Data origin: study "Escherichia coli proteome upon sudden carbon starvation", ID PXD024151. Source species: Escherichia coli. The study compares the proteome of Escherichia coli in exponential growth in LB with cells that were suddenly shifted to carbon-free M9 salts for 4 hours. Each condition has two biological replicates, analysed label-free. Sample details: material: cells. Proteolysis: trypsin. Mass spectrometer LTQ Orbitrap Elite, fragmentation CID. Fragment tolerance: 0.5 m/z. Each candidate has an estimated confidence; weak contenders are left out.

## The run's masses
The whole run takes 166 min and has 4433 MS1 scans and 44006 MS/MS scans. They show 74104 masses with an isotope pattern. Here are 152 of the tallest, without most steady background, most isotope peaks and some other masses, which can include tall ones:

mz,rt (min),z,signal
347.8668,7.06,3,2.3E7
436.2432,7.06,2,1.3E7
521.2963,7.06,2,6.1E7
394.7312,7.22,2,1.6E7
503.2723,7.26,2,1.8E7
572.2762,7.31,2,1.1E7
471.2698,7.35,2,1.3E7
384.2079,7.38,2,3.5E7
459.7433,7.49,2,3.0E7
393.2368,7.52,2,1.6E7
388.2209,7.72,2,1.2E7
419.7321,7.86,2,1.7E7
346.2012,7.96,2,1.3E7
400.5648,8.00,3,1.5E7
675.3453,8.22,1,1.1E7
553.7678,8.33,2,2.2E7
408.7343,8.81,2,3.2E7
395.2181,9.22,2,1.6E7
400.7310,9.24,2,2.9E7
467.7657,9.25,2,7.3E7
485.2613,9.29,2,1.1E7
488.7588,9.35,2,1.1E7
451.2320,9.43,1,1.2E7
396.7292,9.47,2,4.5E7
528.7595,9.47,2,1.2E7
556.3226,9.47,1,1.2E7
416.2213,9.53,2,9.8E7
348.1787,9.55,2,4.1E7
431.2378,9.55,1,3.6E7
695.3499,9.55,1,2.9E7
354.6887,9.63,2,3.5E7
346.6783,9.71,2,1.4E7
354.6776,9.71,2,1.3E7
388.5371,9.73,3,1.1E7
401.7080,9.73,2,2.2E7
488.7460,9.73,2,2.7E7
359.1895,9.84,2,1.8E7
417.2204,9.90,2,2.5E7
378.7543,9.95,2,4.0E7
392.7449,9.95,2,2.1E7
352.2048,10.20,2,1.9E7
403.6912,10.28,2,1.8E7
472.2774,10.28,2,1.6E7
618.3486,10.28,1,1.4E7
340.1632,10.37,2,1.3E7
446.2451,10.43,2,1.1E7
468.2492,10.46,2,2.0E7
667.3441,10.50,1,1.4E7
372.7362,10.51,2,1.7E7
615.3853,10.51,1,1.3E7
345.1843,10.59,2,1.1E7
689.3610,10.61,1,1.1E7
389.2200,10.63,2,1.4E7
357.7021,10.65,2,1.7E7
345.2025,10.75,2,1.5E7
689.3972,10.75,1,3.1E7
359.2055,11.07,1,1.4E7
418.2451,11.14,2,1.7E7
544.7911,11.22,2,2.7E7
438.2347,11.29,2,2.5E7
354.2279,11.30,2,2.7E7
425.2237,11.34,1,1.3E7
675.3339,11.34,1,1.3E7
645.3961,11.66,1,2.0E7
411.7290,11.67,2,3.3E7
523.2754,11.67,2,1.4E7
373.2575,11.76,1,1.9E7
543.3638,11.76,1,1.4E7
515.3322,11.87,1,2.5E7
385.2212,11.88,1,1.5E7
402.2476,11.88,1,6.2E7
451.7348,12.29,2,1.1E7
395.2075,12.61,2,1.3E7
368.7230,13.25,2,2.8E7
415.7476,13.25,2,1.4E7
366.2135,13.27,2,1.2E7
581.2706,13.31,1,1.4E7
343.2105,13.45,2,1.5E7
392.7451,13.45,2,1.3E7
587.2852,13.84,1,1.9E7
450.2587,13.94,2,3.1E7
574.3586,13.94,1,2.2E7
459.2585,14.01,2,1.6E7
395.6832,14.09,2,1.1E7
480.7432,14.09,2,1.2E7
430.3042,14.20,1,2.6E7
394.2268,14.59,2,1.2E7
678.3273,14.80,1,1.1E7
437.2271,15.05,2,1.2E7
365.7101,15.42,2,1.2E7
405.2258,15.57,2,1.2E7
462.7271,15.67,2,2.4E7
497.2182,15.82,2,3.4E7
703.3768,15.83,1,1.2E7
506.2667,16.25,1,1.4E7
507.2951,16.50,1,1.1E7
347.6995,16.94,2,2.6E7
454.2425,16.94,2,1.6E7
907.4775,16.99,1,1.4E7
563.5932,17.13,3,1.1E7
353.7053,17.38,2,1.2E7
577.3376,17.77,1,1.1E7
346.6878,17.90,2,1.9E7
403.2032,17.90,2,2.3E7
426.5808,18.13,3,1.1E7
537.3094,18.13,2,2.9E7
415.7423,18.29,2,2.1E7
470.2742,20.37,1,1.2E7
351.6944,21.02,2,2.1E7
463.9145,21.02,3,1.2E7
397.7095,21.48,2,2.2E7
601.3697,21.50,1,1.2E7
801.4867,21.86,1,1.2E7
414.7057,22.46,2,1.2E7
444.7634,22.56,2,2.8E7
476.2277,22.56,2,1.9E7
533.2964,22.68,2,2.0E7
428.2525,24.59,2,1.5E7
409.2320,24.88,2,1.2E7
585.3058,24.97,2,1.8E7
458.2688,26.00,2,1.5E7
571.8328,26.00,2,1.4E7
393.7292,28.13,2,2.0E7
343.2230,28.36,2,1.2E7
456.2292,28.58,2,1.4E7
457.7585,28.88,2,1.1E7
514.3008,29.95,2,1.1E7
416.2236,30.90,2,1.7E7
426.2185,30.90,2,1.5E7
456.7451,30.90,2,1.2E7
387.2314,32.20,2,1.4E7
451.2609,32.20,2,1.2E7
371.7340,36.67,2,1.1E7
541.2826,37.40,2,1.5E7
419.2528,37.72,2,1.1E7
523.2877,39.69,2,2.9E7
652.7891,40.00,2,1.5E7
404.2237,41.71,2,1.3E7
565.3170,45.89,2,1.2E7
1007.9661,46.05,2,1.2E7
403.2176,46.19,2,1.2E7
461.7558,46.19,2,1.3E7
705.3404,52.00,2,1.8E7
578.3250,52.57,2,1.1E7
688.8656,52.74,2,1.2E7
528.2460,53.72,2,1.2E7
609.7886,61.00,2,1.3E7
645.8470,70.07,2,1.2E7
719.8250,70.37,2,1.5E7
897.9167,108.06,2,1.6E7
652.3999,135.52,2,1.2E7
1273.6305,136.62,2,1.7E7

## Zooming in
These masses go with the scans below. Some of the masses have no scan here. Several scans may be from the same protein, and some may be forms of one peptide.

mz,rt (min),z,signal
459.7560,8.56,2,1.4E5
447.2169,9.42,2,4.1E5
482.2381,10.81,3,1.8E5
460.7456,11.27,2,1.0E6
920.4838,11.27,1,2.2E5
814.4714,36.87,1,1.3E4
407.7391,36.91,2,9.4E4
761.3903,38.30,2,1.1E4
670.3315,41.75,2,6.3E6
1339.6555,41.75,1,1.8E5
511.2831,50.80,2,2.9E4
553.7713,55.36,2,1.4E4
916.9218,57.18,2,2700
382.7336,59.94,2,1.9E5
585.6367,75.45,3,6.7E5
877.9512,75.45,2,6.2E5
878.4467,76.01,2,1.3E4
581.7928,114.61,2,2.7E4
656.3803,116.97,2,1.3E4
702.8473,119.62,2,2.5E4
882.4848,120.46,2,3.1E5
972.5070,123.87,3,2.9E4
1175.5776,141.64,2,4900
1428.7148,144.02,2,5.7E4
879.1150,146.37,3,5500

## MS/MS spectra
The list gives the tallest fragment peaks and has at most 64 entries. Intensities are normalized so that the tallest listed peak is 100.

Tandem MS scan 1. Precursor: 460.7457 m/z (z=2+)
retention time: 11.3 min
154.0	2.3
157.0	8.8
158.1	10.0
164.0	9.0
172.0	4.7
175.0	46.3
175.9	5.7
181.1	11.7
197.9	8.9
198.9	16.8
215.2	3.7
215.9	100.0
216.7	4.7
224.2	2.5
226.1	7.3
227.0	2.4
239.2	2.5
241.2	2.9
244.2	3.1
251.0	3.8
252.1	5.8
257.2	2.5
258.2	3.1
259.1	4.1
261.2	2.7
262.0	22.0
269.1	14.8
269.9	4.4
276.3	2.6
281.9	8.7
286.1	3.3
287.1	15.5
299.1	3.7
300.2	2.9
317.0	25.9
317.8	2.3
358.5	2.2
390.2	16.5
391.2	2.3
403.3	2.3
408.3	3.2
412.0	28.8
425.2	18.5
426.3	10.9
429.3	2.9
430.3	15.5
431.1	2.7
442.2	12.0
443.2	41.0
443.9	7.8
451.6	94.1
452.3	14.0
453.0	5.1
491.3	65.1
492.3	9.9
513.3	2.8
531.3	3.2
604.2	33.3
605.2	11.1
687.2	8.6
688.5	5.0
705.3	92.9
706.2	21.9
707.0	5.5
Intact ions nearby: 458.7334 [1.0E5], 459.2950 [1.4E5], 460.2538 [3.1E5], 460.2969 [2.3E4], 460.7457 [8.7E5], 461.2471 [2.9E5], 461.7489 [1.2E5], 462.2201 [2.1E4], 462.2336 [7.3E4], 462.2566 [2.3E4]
Plausible peptides: {"SQTITQSR": "99%"}
Source protein: Malate synthase G (glcB, P37330)
Ion assignments:
* 157.0 = y1-18
* 158.1 = y1-17
* 175.0 = y1
* 197.9 = b2-18
* 198.9 = b2-17
* 215.9 = b2
* 262.0 = y2
* 299.1 = b3-18
* 317.0 = b3
* 390.2 = y3
* 391.2 = y3 13C
* 412.0 = b4-18
* 451.6 = parent-18^2
* 491.3 = y4
* 492.3 = y4 13C
* 531.3 = b5
* 604.2 = y5
* 605.2 = y5 13C
* 705.3 = y6
* 706.2 = y6 13C

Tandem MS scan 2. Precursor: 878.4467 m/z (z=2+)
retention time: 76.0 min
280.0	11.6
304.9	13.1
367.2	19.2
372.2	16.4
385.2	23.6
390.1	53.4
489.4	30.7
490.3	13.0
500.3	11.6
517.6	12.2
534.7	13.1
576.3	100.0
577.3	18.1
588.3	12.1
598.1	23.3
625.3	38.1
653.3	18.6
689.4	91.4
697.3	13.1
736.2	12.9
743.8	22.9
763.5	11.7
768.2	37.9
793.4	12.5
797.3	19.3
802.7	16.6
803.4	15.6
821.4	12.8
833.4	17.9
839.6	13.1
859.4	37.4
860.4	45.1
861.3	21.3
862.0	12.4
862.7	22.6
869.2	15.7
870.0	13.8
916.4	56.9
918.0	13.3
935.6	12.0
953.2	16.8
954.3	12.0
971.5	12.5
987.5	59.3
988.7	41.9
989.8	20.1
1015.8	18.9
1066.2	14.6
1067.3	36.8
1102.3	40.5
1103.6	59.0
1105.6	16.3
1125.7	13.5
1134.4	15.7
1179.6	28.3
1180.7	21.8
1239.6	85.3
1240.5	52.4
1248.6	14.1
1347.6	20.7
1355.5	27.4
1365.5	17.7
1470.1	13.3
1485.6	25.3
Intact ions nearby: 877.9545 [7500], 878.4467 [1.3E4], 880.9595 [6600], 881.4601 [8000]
Plausible peptides: {"AVVMDHDAN(+0.98)IISVSQR": "65%", "AVVMDHDANIISVSQR isolated at M+1": "15%"}
Either deamidation, or the instrument picked a heavier isotope.
Source protein: Glycerol kinase (glpK, P0A6F4)
Ion assignments, assuming the first:
* 372.2 = y3-18
* 390.1 = y3
* 489.4 = y4
* 490.3 = y4 13C
* 576.3 = y5
* 577.3 = y5 13C
* 625.3 = a6 or b12-18^2
* 653.3 = b6
* 689.4 = y6
* 743.8 = y13^2
* 768.2 = b7
* 793.4 = y14^2
* 802.7 = y7
* 821.4 = b8-18
* 971.5 = y9-17
* 1067.3 = b10
* 1103.6 = y10
* 1355.5 = y12

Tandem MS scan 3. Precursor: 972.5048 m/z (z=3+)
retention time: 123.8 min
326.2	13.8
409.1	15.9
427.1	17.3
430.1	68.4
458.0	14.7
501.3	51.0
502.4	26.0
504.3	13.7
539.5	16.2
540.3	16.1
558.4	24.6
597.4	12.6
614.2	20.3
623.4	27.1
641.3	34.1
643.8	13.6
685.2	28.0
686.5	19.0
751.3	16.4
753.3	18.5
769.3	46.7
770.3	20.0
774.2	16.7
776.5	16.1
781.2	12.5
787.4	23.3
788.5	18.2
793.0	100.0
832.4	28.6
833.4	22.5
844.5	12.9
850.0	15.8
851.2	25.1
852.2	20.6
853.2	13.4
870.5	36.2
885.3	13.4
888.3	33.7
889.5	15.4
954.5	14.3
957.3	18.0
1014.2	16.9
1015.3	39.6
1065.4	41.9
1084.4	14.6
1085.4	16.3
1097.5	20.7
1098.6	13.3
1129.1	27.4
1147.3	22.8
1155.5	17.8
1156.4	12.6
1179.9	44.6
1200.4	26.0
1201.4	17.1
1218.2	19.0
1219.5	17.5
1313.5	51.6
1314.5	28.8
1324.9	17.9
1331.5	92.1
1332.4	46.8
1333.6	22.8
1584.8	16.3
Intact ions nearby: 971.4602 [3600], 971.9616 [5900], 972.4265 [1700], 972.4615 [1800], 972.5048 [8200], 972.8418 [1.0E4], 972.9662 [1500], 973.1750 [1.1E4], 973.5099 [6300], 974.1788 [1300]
Plausible peptides: {"TLTELTQTSGDALPYQVHQFAIAPASR": "99%"}
Source protein: tRNA dimethylallyltransferase (miaA, P16384)
Ion assignments:
* 427.1 = b4-18
* 430.1 = y4
* 501.3 = y5
* 614.2 = y6
* 641.3 = b6-18
* 685.2 = y7
* 753.3 = y21^3
* 769.3 = b7-18
* 787.4 = b7 or b15-18^2
* 793.0 = y14^2
* 832.4 = y8
* 885.3 = y16^2
* 888.3 = b8
* 889.5 = b8 13C
* 1015.3 = b10-17
* 1065.4 = y20^2
* 1097.5 = y10
* 1098.6 = y10 13C
* 1129.1 = y21^2
* 1147.3 = b11
* 1179.9 = y22^2
* 1200.4 = b12-18
* 1201.4 = b12-18 13C
* 1313.5 = b13-18
* 1314.5 = b13-18 13C
* 1331.5 = b13
* 1332.4 = b13 13C
* 1584.8 = y14

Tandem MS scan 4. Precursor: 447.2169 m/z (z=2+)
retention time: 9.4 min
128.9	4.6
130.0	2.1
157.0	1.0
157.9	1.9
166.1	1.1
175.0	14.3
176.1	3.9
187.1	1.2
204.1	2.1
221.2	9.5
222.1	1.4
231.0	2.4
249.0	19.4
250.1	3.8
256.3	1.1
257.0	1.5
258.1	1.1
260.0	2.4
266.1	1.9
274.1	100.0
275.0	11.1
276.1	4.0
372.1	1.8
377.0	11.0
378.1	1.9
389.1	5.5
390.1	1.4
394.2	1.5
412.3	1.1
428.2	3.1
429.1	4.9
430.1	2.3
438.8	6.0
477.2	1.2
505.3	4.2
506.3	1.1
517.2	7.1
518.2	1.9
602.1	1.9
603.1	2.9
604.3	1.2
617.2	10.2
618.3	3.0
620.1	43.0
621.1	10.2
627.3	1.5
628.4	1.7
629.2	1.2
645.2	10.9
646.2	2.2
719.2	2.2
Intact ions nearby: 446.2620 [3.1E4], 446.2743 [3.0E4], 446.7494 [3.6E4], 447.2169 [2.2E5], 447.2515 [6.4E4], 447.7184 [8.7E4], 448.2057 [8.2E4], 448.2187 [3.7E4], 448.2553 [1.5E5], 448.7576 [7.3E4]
Plausible peptides: {"(-17.03)-QHQQDVR": "99%"}
Source protein: Outer-membrane lipoprotein LolB (lolB, P61321)
Ion assignments:
* 175.0 = y1
* 231.0 = b2-18
* 249.0 = b2
* 274.1 = y2
* 377.0 = b3
* 378.1 = b3 13C
* 389.1 = y3
* 390.1 = y3 13C
* 517.2 = y4
* 518.2 = y4 13C
* 603.1 = b5-17
* 604.3 = b5-17 13C
* 620.1 = b5
* 621.1 = b5 13C
* 645.2 = y5
* 646.2 = y5 13C
* 719.2 = b6

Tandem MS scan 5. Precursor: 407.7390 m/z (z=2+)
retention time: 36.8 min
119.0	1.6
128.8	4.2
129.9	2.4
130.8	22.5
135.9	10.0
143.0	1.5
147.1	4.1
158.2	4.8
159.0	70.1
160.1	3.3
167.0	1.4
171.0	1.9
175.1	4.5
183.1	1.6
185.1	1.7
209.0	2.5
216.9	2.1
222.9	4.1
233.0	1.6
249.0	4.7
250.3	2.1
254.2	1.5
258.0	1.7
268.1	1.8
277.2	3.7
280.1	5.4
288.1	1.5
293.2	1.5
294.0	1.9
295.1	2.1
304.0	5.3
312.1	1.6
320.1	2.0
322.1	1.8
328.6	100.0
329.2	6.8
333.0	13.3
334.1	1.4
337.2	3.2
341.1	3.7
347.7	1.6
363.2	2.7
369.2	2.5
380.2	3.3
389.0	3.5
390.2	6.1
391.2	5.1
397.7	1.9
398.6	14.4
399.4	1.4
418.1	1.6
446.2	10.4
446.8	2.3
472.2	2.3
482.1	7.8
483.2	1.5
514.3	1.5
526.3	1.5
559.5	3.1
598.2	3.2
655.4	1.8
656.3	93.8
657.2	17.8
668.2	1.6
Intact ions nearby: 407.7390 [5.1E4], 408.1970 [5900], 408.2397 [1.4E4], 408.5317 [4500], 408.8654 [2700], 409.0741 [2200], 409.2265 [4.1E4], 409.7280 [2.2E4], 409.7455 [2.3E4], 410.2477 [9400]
Plausible peptides: {"ASPLLGEK": "99%"}
Source protein: Bifunctional polyhydroxybutyrate synthase / ABC transporter periplasmic binding protein (ydcS, P76108)
Ion assignments:
* 130.8 = a2
* 147.1 = y1
* 159.0 = b2
* 328.6 = y6^2
* 333.0 = y3
* 369.2 = b4
* 398.6 = parent-18^2
* 446.2 = y4
* 482.1 = b5
* 483.2 = b5 13C
* 656.3 = y6
* 657.2 = y6 13C

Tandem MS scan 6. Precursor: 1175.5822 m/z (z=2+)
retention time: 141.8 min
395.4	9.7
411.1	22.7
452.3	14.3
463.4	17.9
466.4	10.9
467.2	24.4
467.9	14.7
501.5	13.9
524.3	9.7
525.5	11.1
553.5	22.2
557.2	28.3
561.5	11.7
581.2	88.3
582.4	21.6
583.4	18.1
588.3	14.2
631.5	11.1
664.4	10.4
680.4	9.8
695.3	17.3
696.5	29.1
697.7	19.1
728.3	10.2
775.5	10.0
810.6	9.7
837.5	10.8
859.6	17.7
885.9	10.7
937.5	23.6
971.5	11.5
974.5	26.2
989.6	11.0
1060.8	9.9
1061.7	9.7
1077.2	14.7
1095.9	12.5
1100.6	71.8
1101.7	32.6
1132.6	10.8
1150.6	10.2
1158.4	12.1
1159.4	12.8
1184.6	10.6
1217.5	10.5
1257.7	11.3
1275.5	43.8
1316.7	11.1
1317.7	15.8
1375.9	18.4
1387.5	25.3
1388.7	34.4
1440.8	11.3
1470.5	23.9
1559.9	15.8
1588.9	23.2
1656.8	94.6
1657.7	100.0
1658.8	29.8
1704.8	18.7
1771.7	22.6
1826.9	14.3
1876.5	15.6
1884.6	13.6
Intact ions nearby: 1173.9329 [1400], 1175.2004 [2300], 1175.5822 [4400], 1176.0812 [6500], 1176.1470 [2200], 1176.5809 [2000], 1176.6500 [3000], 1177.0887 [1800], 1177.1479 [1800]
Plausible peptides: {"(-17.03)-QWILGLPGDATDYKLDDQYR": "99%"}
Source protein: Outer-membrane lipoprotein LolB (lolB, P61321)
Ion assignments:
* 411.1 = b3
* 466.4 = y3
* 524.3 = b4
* 581.2 = y4 or b5
* 696.5 = y5
* 937.5 = y7
* 1100.6 = y8
* 1101.7 = y8 13C
* 1316.7 = y10
* 1387.5 = y11
* 1559.9 = y13
* 1656.8 = y14
* 1657.7 = y14 13C
* 1826.9 = y16

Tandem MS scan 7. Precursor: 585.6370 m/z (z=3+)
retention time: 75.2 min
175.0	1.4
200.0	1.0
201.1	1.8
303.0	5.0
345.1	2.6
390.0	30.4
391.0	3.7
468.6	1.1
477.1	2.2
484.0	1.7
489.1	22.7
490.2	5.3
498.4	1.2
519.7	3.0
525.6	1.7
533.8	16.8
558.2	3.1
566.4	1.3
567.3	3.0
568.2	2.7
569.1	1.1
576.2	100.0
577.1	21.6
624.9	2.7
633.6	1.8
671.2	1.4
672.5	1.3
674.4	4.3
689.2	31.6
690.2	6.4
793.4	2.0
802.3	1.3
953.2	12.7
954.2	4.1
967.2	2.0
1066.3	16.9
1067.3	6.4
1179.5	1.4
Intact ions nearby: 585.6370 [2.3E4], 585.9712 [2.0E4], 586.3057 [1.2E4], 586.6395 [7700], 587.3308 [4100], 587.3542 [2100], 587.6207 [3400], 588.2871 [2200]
Plausible peptides: {"AVVMDHDANIISVSQR": "99%"}
Source protein: Glycerol kinase (glpK, P0A6F4)
Ion assignments:
* 175.0 = y1
* 303.0 = y2
* 345.1 = y6^2
* 390.0 = y3
* 391.0 = y3 13C
* 477.1 = b9^2
* 489.1 = y4
* 490.2 = y4 13C
* 533.8 = b10^2
* 558.2 = y5-18
* 576.2 = y5
* 577.1 = y5 13C
* 624.9 = b12-18^2
* 674.4 = b13-18^2
* 689.2 = y6
* 690.2 = y6 13C
* 802.3 = y7
* 953.2 = b9
* 954.2 = b9 13C
* 1066.3 = b10
* 1067.3 = b10 13C
* 1179.5 = b11

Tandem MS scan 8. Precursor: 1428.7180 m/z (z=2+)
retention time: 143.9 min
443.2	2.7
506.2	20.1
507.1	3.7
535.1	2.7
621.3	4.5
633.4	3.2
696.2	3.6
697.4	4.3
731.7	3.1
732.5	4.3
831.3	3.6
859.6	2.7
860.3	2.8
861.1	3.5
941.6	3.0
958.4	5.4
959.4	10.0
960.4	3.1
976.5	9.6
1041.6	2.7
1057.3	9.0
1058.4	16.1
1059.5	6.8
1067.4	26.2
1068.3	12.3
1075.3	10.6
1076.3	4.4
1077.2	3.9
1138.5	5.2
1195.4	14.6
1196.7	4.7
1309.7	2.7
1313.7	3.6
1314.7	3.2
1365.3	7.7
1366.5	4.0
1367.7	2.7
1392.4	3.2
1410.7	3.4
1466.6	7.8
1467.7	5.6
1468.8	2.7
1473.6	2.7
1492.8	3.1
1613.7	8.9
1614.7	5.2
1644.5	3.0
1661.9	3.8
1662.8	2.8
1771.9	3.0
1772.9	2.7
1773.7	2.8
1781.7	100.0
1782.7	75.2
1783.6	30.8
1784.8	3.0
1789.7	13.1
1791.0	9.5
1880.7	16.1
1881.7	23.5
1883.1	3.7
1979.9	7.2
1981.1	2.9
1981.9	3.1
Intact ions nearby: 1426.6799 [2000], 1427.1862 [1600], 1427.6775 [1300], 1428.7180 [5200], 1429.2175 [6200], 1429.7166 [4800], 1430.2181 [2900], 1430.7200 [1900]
Plausible peptides: {"VQNTN(+0.98)GVYVVPAFTGLGAPYWDPYAR": "85%"}
Source protein: Glycerol kinase (glpK, P0A6F4)
Ion assignments:
* 443.2 = b4
* 506.2 = y4
* 507.1 = y4 13C
* 621.3 = y5
* 696.2 = b7-18
* 697.4 = b7-17
* 860.3 = b8-17
* 958.4 = b9-18
* 959.4 = b9-17
* 960.4 = b9-17 13C
* 976.5 = b9
* 1057.3 = b10-18
* 1058.4 = b10-17
* 1059.5 = b10-17 13C
* 1067.4 = y8
* 1068.3 = y8 13C
* 1075.3 = b10
* 1076.3 = b10 13C
* 1138.5 = y9
* 1195.4 = y10
* 1466.6 = y13
* 1467.7 = y13 13C
* 1473.6 = b14-18
* 1613.7 = y14
* 1614.7 = y14 13C
* 1771.9 = b18-18
* 1781.7 = y16
* 1782.7 = y16 13C
* 1789.7 = b18
* 1880.7 = y17
* 1979.9 = y18
* 1981.1 = y18 13C

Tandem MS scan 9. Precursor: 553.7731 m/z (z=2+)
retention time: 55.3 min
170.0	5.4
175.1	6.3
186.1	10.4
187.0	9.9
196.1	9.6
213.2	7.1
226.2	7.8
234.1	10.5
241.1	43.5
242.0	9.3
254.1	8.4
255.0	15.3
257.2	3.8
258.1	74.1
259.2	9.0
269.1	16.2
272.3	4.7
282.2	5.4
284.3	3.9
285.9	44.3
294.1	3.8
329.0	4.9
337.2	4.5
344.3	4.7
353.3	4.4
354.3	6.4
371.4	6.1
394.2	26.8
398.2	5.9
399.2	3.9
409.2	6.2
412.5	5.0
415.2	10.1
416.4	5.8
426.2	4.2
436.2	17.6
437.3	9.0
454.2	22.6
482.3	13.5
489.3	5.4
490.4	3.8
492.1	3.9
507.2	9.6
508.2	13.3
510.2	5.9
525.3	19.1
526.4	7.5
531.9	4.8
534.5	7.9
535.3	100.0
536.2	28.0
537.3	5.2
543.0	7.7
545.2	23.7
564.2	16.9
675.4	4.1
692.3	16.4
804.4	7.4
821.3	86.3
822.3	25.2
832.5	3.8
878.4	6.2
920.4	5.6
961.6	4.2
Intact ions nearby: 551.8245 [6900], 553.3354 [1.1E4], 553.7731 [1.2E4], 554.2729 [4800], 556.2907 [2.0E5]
Plausible peptides: {"WVEQGIGCSK": "99%"}
Source protein: Malate synthase G (glcB, P37330)
Ion assignments:
* 234.1 = y2
* 254.1 = y5^2
* 258.1 = a2
* 269.1 = b2-17
* 285.9 = b2
* 337.2 = y3
* 394.2 = y4
* 415.2 = b3
* 489.3 = y5-18
* 507.2 = y5
* 525.3 = b4-18
* 526.4 = b4-18 13C
* 564.2 = y6
* 675.4 = y7-17
* 692.3 = y7
* 804.4 = y8-17
* 821.3 = y8
* 822.3 = y8 13C
* 920.4 = y9

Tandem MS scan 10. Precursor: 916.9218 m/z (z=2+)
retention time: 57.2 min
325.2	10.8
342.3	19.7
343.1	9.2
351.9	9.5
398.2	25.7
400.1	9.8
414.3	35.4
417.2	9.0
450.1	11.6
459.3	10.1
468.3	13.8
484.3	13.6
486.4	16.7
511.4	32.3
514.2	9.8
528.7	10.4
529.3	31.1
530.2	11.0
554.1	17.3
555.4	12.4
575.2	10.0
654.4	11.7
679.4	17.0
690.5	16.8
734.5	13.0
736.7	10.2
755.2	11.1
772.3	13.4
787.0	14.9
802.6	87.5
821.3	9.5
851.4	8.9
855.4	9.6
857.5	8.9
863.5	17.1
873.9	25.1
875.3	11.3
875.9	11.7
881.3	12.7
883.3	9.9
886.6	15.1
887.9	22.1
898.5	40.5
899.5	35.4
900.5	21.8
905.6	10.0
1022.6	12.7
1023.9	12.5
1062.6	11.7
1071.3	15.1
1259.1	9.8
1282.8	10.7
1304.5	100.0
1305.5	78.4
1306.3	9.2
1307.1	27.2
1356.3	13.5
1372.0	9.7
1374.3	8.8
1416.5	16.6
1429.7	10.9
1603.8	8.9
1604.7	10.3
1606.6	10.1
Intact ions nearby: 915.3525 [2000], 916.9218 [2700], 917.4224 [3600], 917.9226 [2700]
Plausible peptides: {"TQPAMPANM(+15.99)ELTDGGQR": "90%"}
Source protein: Outer-membrane lipoprotein LolB (lolB, P61321)
Ion assignments:
* 342.3 = y3-18
* 398.2 = b4
* 400.1 = y4-17
* 417.2 = y4
* 511.4 = b5-18 or y9^2
* 514.2 = y5-18
* 529.3 = b5
* 530.2 = b5 13C
* 679.4 = b7-18
* 802.6 = y15^2
* 857.5 = y8-18 or y16-18^2
* 875.3 = y8
* 1022.6 = y9
* 1304.5 = y12
* 1305.5 = y12 13C
* 1416.5 = b13
* 1603.8 = y15
* 1604.7 = y15 13C

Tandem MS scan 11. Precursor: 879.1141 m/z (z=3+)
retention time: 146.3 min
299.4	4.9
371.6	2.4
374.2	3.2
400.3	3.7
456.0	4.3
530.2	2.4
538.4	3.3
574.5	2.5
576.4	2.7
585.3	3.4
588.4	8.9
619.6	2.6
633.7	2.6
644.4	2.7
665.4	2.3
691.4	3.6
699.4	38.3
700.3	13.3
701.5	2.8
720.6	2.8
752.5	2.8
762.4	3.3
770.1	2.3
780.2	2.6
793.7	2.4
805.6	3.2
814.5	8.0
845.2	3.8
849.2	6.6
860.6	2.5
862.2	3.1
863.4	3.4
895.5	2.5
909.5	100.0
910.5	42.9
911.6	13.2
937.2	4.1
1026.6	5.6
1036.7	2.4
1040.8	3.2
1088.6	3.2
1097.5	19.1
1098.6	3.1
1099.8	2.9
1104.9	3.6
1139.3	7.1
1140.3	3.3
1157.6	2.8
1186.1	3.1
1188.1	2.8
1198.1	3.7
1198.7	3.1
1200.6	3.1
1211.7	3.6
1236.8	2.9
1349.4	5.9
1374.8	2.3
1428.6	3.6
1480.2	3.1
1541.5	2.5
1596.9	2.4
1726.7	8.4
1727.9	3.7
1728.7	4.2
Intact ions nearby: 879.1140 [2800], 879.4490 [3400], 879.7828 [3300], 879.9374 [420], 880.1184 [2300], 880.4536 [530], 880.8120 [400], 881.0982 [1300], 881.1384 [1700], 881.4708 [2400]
Plausible peptides: {"YTADDAEEMIGKLTGMPIPLNSLR": "90%"}
Source protein: Outer-membrane lipoprotein LolB (lolB, P61321)
Ion assignments:
* 585.3 = y5-17
* 699.4 = y6
* 700.3 = y6 13C
* 720.6 = y13^2
* 805.6 = y15^2
* 909.5 = y8
* 910.5 = y8 13C
* 1097.5 = y10
* 1098.6 = y10 13C
* 1139.3 = b10
* 1140.3 = b10 13C
* 1186.1 = y22^2
* 1198.7 = y11
* 1236.8 = y23^2
* 1726.7 = b16

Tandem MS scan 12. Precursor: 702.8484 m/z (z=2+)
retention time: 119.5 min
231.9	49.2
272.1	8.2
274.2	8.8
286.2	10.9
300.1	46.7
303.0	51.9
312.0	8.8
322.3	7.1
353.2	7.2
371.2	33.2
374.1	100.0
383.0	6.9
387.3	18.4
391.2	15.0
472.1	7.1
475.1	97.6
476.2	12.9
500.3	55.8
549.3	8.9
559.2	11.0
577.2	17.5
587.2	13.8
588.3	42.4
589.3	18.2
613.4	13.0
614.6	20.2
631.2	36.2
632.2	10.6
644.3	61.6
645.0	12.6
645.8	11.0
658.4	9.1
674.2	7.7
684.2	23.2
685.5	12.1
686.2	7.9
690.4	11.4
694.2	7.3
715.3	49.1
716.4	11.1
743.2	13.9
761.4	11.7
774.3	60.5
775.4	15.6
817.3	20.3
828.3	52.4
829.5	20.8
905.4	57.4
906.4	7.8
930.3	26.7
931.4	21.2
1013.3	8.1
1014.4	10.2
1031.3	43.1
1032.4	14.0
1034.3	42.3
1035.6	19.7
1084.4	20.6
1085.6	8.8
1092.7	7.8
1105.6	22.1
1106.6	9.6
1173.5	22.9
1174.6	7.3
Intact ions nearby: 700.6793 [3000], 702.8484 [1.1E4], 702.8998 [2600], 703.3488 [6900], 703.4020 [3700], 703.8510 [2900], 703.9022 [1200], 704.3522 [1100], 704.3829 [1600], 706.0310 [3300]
Plausible peptides: {"DALAEMADITAAGR": "99%"}
Source protein: tRNA dimethylallyltransferase (miaA, P16384)
Ion assignments:
* 231.9 = y2
* 272.1 = a3
* 286.2 = y3-17
* 300.1 = b3
* 303.0 = y3
* 353.2 = b4-18
* 371.2 = b4
* 374.1 = y4
* 472.1 = a5
* 475.1 = y5
* 476.2 = y5 13C
* 500.3 = b5
* 588.3 = y6
* 589.3 = y6 13C
* 613.4 = b6-18
* 631.2 = b6
* 632.2 = b6 13C
* 674.2 = a7
* 684.2 = b7-18
* 686.2 = y7-17
* 774.3 = y8
* 775.4 = y8 13C
* 817.3 = b8
* 905.4 = y9
* 906.4 = y9 13C
* 930.3 = b9
* 1013.3 = b10-18
* 1031.3 = b10
* 1032.4 = b10 13C
* 1034.3 = y10
* 1084.4 = b11-18
* 1085.6 = b11-18 13C
* 1105.6 = y11
* 1106.6 = y11 13C
* 1173.5 = b12
* 1174.6 = b12 13C

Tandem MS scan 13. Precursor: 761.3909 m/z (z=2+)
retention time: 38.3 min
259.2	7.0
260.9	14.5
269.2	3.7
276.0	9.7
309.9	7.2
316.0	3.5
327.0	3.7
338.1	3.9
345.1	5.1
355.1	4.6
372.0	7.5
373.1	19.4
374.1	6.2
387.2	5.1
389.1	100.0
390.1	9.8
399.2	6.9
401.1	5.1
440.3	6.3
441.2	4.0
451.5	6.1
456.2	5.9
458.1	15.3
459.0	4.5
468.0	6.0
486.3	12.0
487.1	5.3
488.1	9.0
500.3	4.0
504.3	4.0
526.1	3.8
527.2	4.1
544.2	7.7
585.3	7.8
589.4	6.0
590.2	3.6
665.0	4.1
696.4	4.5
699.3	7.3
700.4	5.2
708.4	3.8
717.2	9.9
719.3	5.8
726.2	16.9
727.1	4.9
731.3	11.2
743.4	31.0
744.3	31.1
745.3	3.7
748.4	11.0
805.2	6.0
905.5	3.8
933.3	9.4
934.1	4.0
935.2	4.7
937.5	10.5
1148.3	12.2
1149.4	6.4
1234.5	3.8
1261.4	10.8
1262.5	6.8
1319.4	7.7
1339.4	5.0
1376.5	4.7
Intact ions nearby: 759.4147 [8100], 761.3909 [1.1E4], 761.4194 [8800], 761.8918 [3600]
Plausible peptides: {"(+26.02)-RSSEVYGQTNIGGK": "85%"}
Source protein: Glycerol kinase (glpK, P0A6F4)
Ion assignments:
* 260.9 = y3
* 458.1 = a4
* 468.0 = b4-18
* 486.3 = b4
* 487.1 = b4 13C
* 488.1 = y5
* 585.3 = b5
* 589.4 = y6
* 699.3 = y7-18
* 717.2 = y7
* 731.3 = b6-17
* 748.4 = b6
* 805.2 = b7
* 933.3 = b8
* 934.1 = b8 13C
* 937.5 = y9
* 1148.3 = b10
* 1149.4 = b10 13C
* 1234.5 = y12-18
* 1261.4 = b11
* 1262.5 = b11 13C
* 1339.4 = y13

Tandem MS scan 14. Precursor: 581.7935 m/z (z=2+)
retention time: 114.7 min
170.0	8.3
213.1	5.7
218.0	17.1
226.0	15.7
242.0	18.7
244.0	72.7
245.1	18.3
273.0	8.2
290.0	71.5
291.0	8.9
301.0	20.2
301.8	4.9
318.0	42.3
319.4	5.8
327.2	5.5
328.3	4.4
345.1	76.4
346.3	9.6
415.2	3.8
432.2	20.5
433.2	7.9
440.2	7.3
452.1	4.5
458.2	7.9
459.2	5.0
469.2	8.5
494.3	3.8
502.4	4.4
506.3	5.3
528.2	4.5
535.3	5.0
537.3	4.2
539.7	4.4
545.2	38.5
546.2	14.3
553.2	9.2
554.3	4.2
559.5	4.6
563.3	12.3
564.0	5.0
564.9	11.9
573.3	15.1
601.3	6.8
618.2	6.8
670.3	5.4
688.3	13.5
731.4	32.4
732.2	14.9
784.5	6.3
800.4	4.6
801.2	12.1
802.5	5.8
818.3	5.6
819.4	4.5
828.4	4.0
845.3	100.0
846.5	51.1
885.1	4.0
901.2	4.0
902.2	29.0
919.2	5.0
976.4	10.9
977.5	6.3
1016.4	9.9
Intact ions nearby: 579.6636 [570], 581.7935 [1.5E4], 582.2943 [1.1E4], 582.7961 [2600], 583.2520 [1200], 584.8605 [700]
Plausible peptides: {"WMNWSLTPK": "99%"}
Source protein: Bifunctional polyhydroxybutyrate synthase / ABC transporter periplasmic binding protein (ydcS, P76108)
Ion assignments:
* 226.0 = y2-18
* 244.0 = y2
* 273.0 = y5^2
* 290.0 = a2
* 318.0 = b2
* 327.2 = y3-18
* 345.1 = y3
* 415.2 = b3-17
* 432.2 = b3
* 433.2 = b3 13C
* 440.2 = y4-18
* 458.2 = y4
* 528.2 = y5-17
* 545.2 = y5
* 546.2 = y5 13C
* 618.2 = b4
* 688.3 = b5-17
* 731.4 = y6
* 732.2 = y6 13C
* 800.4 = b6-18
* 801.2 = b6-17
* 818.3 = b6
* 828.4 = y7-17
* 845.3 = y7
* 846.5 = y7 13C
* 901.2 = b7-18
* 902.2 = b7-17
* 919.2 = b7
* 976.4 = y8
* 977.5 = y8 13C
* 1016.4 = b8

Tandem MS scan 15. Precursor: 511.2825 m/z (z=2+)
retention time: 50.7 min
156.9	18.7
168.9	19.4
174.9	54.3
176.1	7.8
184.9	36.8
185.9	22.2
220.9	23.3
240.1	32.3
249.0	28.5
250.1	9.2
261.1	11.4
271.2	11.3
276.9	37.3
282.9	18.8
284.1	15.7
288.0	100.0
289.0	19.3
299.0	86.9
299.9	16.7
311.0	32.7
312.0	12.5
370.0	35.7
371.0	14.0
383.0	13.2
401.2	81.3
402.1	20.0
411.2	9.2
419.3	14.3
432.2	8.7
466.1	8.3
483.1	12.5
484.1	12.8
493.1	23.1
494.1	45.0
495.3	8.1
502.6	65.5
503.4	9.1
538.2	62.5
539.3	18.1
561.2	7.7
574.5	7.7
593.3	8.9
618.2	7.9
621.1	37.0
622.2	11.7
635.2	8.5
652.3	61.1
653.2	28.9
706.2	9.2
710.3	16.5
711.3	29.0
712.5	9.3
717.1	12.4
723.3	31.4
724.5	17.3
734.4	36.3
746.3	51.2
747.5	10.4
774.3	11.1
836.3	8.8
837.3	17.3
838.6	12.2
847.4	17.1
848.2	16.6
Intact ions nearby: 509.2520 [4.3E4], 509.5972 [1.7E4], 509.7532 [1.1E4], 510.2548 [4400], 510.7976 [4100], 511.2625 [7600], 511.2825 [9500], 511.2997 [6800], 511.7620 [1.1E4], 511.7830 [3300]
Plausible peptides: {"(+27.99)-GVNANHIIR": "90%"}
Source protein: Glycerol kinase (glpK, P0A6F4)
Ion assignments:
* 156.9 = a2
* 174.9 = y1
* 184.9 = b2
* 288.0 = y2
* 299.0 = b3
* 311.0 = b6^2
* 370.0 = b4
* 401.2 = y3
* 402.1 = y3 13C
* 419.3 = y7^2
* 466.1 = b5-18
* 484.1 = b5
* 538.2 = y4
* 539.3 = y4 13C
* 621.1 = b6
* 622.2 = b6 13C
* 652.3 = y5
* 653.2 = y5 13C
* 706.2 = y6-17 or a7
* 723.3 = y6
* 724.5 = y6 13C
* 837.3 = y7
* 847.4 = b8

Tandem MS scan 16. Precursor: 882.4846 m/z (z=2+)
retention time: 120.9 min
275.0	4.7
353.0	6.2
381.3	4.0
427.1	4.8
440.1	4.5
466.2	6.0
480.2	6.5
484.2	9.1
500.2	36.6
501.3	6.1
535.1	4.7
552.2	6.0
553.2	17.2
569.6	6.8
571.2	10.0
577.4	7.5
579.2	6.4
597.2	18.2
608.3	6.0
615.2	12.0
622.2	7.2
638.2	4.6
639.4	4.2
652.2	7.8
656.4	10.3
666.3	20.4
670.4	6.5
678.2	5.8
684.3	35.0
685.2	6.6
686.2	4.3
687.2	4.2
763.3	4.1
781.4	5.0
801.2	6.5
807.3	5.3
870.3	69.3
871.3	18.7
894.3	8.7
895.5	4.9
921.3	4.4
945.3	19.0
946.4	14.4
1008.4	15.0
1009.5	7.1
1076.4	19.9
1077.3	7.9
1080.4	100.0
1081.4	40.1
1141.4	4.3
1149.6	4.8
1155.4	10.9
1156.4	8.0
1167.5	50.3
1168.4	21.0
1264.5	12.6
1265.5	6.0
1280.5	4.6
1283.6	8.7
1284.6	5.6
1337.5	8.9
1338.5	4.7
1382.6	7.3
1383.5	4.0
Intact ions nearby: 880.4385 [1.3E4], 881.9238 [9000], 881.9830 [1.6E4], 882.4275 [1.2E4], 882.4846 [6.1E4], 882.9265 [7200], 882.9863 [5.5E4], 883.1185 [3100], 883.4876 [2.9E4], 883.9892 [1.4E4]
Plausible peptides: {"ALLEGLSPLPSADPEVR": "99%"}
Source protein: tRNA dimethylallyltransferase (miaA, P16384)
Ion assignments:
* 427.1 = b4
* 466.2 = b5-18
* 484.2 = b5
* 500.2 = y4
* 501.3 = y4 13C
* 579.2 = b6-18
* 597.2 = b6
* 615.2 = y5
* 656.4 = a7
* 666.3 = b7-18
* 684.3 = b7
* 685.2 = b7 13C
* 686.2 = y6
* 763.3 = b8-18
* 781.4 = b8
* 870.3 = y8
* 871.3 = y8 13C
* 894.3 = b9
* 895.5 = b9 13C
* 1080.4 = y10
* 1081.4 = y10 13C
* 1167.5 = y11
* 1168.4 = y11 13C
* 1264.5 = b13
* 1265.5 = b13 13C
* 1280.5 = y12
* 1337.5 = y13
* 1338.5 = y13 13C

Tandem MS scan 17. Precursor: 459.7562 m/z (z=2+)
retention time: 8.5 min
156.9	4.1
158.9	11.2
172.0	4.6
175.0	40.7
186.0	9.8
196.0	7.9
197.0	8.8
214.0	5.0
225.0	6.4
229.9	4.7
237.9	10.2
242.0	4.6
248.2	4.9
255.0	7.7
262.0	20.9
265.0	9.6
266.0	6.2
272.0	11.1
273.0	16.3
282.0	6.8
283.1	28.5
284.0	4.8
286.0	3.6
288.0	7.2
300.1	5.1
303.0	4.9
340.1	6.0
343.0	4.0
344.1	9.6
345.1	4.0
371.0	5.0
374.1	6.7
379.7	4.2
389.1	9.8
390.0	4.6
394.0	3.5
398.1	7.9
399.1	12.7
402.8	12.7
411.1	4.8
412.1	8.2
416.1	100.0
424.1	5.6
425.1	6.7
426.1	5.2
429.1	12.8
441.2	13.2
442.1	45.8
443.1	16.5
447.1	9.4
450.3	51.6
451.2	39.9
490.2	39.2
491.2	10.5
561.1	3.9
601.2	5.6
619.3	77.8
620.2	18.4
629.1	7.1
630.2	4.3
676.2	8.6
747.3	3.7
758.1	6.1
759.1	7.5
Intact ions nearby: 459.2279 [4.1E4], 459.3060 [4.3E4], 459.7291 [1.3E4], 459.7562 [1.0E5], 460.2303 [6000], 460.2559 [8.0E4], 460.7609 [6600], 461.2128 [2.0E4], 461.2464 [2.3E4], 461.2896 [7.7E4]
Plausible peptides: {"NGKETTLR": "99%"}
Source protein: Malate synthase G (glcB, P37330)
Ion assignments:
* 172.0 = b2
* 175.0 = y1
* 272.0 = a3
* 282.0 = b3-18
* 283.1 = b3-17
* 288.0 = y2
* 300.1 = b3
* 374.1 = y6^2
* 389.1 = y3
* 402.8 = y7^2
* 411.1 = b4-18
* 412.1 = b4-17
* 429.1 = b4
* 450.3 = parent-18^2
* 490.2 = y4
* 491.2 = y4 13C
* 601.2 = y5-18
* 619.3 = y5
* 620.2 = y5 13C
* 747.3 = y6

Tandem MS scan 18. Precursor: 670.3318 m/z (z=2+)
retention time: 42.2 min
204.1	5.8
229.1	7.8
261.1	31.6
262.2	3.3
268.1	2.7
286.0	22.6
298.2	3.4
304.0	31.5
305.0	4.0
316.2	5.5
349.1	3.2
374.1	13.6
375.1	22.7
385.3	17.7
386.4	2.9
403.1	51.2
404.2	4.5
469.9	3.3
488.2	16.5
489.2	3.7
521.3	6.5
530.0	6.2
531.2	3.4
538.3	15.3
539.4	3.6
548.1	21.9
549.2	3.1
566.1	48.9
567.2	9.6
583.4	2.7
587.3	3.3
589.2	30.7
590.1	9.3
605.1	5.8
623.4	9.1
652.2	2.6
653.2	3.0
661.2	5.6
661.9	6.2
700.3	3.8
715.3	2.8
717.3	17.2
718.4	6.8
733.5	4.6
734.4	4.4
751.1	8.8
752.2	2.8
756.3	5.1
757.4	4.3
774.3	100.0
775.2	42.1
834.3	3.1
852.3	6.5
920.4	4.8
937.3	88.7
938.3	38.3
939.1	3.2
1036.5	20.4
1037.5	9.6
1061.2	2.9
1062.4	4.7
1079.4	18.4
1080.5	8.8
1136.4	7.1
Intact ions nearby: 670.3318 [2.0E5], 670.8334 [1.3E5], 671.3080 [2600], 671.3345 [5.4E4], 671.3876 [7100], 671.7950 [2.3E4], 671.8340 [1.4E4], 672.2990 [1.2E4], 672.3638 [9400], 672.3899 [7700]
Relative to scan 13, this peptide measures about 182.12 Da lighter. The peaks in common include that scan's y3, y5, y6, y7 and y9. Shifted by that mass: that scan's b4 to 304.0 (b3 here), b5 to 403.1 (b4 here), b6 to 566.1 (b5 here), b8 to 751.1 (b7 here), b11 to 1079.4 (b10 here).
Plausible peptides: {"SSEVYGQTNIGGK": "99%"}
Source protein: Glycerol kinase (glpK, P0A6F4)
Ion assignments:
* 204.1 = y2
* 261.1 = y3
* 286.0 = b3-18
* 304.0 = b3
* 374.1 = y4
* 375.1 = a4
* 403.1 = b4
* 404.2 = b4 13C
* 488.2 = y5
* 489.2 = y5 13C
* 548.1 = b5-18
* 549.2 = b5-18 13C
* 566.1 = b5
* 567.2 = b5 13C
* 589.2 = y6
* 590.1 = y6 13C
* 605.1 = b6-18
* 661.2 = parent-18^2
* 700.3 = y7-17
* 717.3 = y7
* 718.4 = y7 13C
* 751.1 = b7
* 752.2 = b7 13C
* 756.3 = y8-18
* 774.3 = y8
* 775.2 = y8 13C
* 834.3 = b8-18
* 852.3 = b8
* 937.3 = y9
* 938.3 = y9 13C
* 1036.5 = y10
* 1037.5 = y10 13C
* 1062.4 = b10-17
* 1079.4 = b10
* 1080.5 = b10 13C
* 1136.4 = b11

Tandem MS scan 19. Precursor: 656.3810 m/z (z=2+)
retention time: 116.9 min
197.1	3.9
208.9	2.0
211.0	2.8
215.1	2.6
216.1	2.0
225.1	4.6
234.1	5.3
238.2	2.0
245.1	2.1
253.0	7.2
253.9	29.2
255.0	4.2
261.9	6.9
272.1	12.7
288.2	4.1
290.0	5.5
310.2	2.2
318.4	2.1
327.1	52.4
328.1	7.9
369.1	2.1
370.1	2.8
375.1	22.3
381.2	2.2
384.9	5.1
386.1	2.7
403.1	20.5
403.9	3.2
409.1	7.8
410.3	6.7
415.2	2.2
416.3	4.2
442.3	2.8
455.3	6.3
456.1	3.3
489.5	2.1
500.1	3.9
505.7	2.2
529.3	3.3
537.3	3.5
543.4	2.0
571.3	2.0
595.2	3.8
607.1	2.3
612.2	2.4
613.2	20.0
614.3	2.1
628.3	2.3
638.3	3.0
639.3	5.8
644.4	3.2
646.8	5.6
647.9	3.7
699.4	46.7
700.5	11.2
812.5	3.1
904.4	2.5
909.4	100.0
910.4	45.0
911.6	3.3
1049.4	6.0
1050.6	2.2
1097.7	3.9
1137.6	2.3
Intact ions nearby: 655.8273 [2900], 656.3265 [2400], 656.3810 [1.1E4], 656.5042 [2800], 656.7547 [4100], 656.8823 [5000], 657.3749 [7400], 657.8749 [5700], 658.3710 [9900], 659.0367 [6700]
Relative to scan 11, this peptide measures about 1323.57 Da lighter. Shared peaks include scan 11's y6 and y8. Moved by the same mass: that scan's b16 to 403.1 (b4 here).
Plausible peptides: {"LTGMPIPLNSLR": "99%"}
Source protein: Outer-membrane lipoprotein LolB (lolB, P61321)
Ion assignments:
* 197.1 = b2-18
* 215.1 = b2
* 253.9 = b3-18
* 272.1 = b3
* 288.2 = y2
* 375.1 = y3
* 403.1 = b4
* 403.9 = b4 13C
* 455.3 = y8^2
* 500.1 = b5
* 595.2 = b6-18
* 613.2 = b6
* 614.3 = b6 13C
* 699.4 = y6
* 700.5 = y6 13C
* 812.5 = y7
* 909.4 = y8
* 910.4 = y8 13C
* 1137.6 = b11

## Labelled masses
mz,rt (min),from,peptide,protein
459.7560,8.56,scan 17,NGKETTLR,glcB
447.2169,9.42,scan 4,(-17.03)-QHQQDVR,lolB
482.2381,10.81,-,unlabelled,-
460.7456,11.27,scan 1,SQTITQSR,glcB
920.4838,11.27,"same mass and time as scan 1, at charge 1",SQTITQSR,glcB
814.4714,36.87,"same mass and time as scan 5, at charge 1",ASPLLGEK,ydcS
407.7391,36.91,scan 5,ASPLLGEK,ydcS
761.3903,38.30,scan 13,(+26.02)-RSSEVYGQTNIGGK,glpK
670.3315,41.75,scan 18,SSEVYGQTNIGGK,glpK
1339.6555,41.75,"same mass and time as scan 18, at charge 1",SSEVYGQTNIGGK,glpK
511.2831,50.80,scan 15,(+27.99)-GVNANHIIR,glpK
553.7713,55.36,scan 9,WVEQGIGCSK,glcB
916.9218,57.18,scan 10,TQPAMPANM(+15.99)ELTDGGQR,lolB
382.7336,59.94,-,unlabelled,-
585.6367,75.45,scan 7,AVVMDHDANIISVSQR,glpK
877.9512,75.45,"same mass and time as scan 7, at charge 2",AVVMDHDANIISVSQR,glpK
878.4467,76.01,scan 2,AVVMDHDAN(+0.98)IISVSQR (uncertain),glpK
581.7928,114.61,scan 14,WMNWSLTPK,ydcS
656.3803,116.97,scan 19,LTGMPIPLNSLR,lolB
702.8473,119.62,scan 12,DALAEMADITAAGR,miaA
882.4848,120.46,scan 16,ALLEGLSPLPSADPEVR,miaA
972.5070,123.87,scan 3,TLTELTQTSGDALPYQVHQFAIAPASR,miaA
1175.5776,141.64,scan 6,(-17.03)-QWILGLPGDATDYKLDDQYR,lolB
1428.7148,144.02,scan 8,VQNTN(+0.98)GVYVVPAFTGLGAPYWDPYAR,glpK
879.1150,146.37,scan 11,YTADDAEEMIGKLTGMPIPLNSLR,lolB

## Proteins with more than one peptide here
- Scans 1, 9 and 17: 3 peptides of Malate synthase G (glcB, P37330). These scans cover residues 2-9, 204-211 and 610-619 of its 723 residues.
- Scans 2, 7, 8, 13, 15 and 18: 5 peptides of Glycerol kinase (glpK, P0A6F4). These scans cover residues 19-34, 220-233, 337-362 and 371-379 of its 502 residues.
- Scans 3, 12 and 16: 3 peptides of tRNA dimethylallyltransferase (miaA, P16384). These scans cover residues 87-100, 114-130 and 181-207 of its 316 residues.
- Scans 4, 6, 10, 11 and 19: 5 peptides of Outer-membrane lipoprotein LolB (lolB, P61321). These scans cover residues 41-47, 113-156 and 180-196 of its 207 residues.
- Scans 5 and 14: 2 peptides of Bifunctional polyhydroxybutyrate synthase / ABC transporter periplasmic binding protein (ydcS, P76108). These scans cover residues 302-310 and 331-338 of its 381 residues.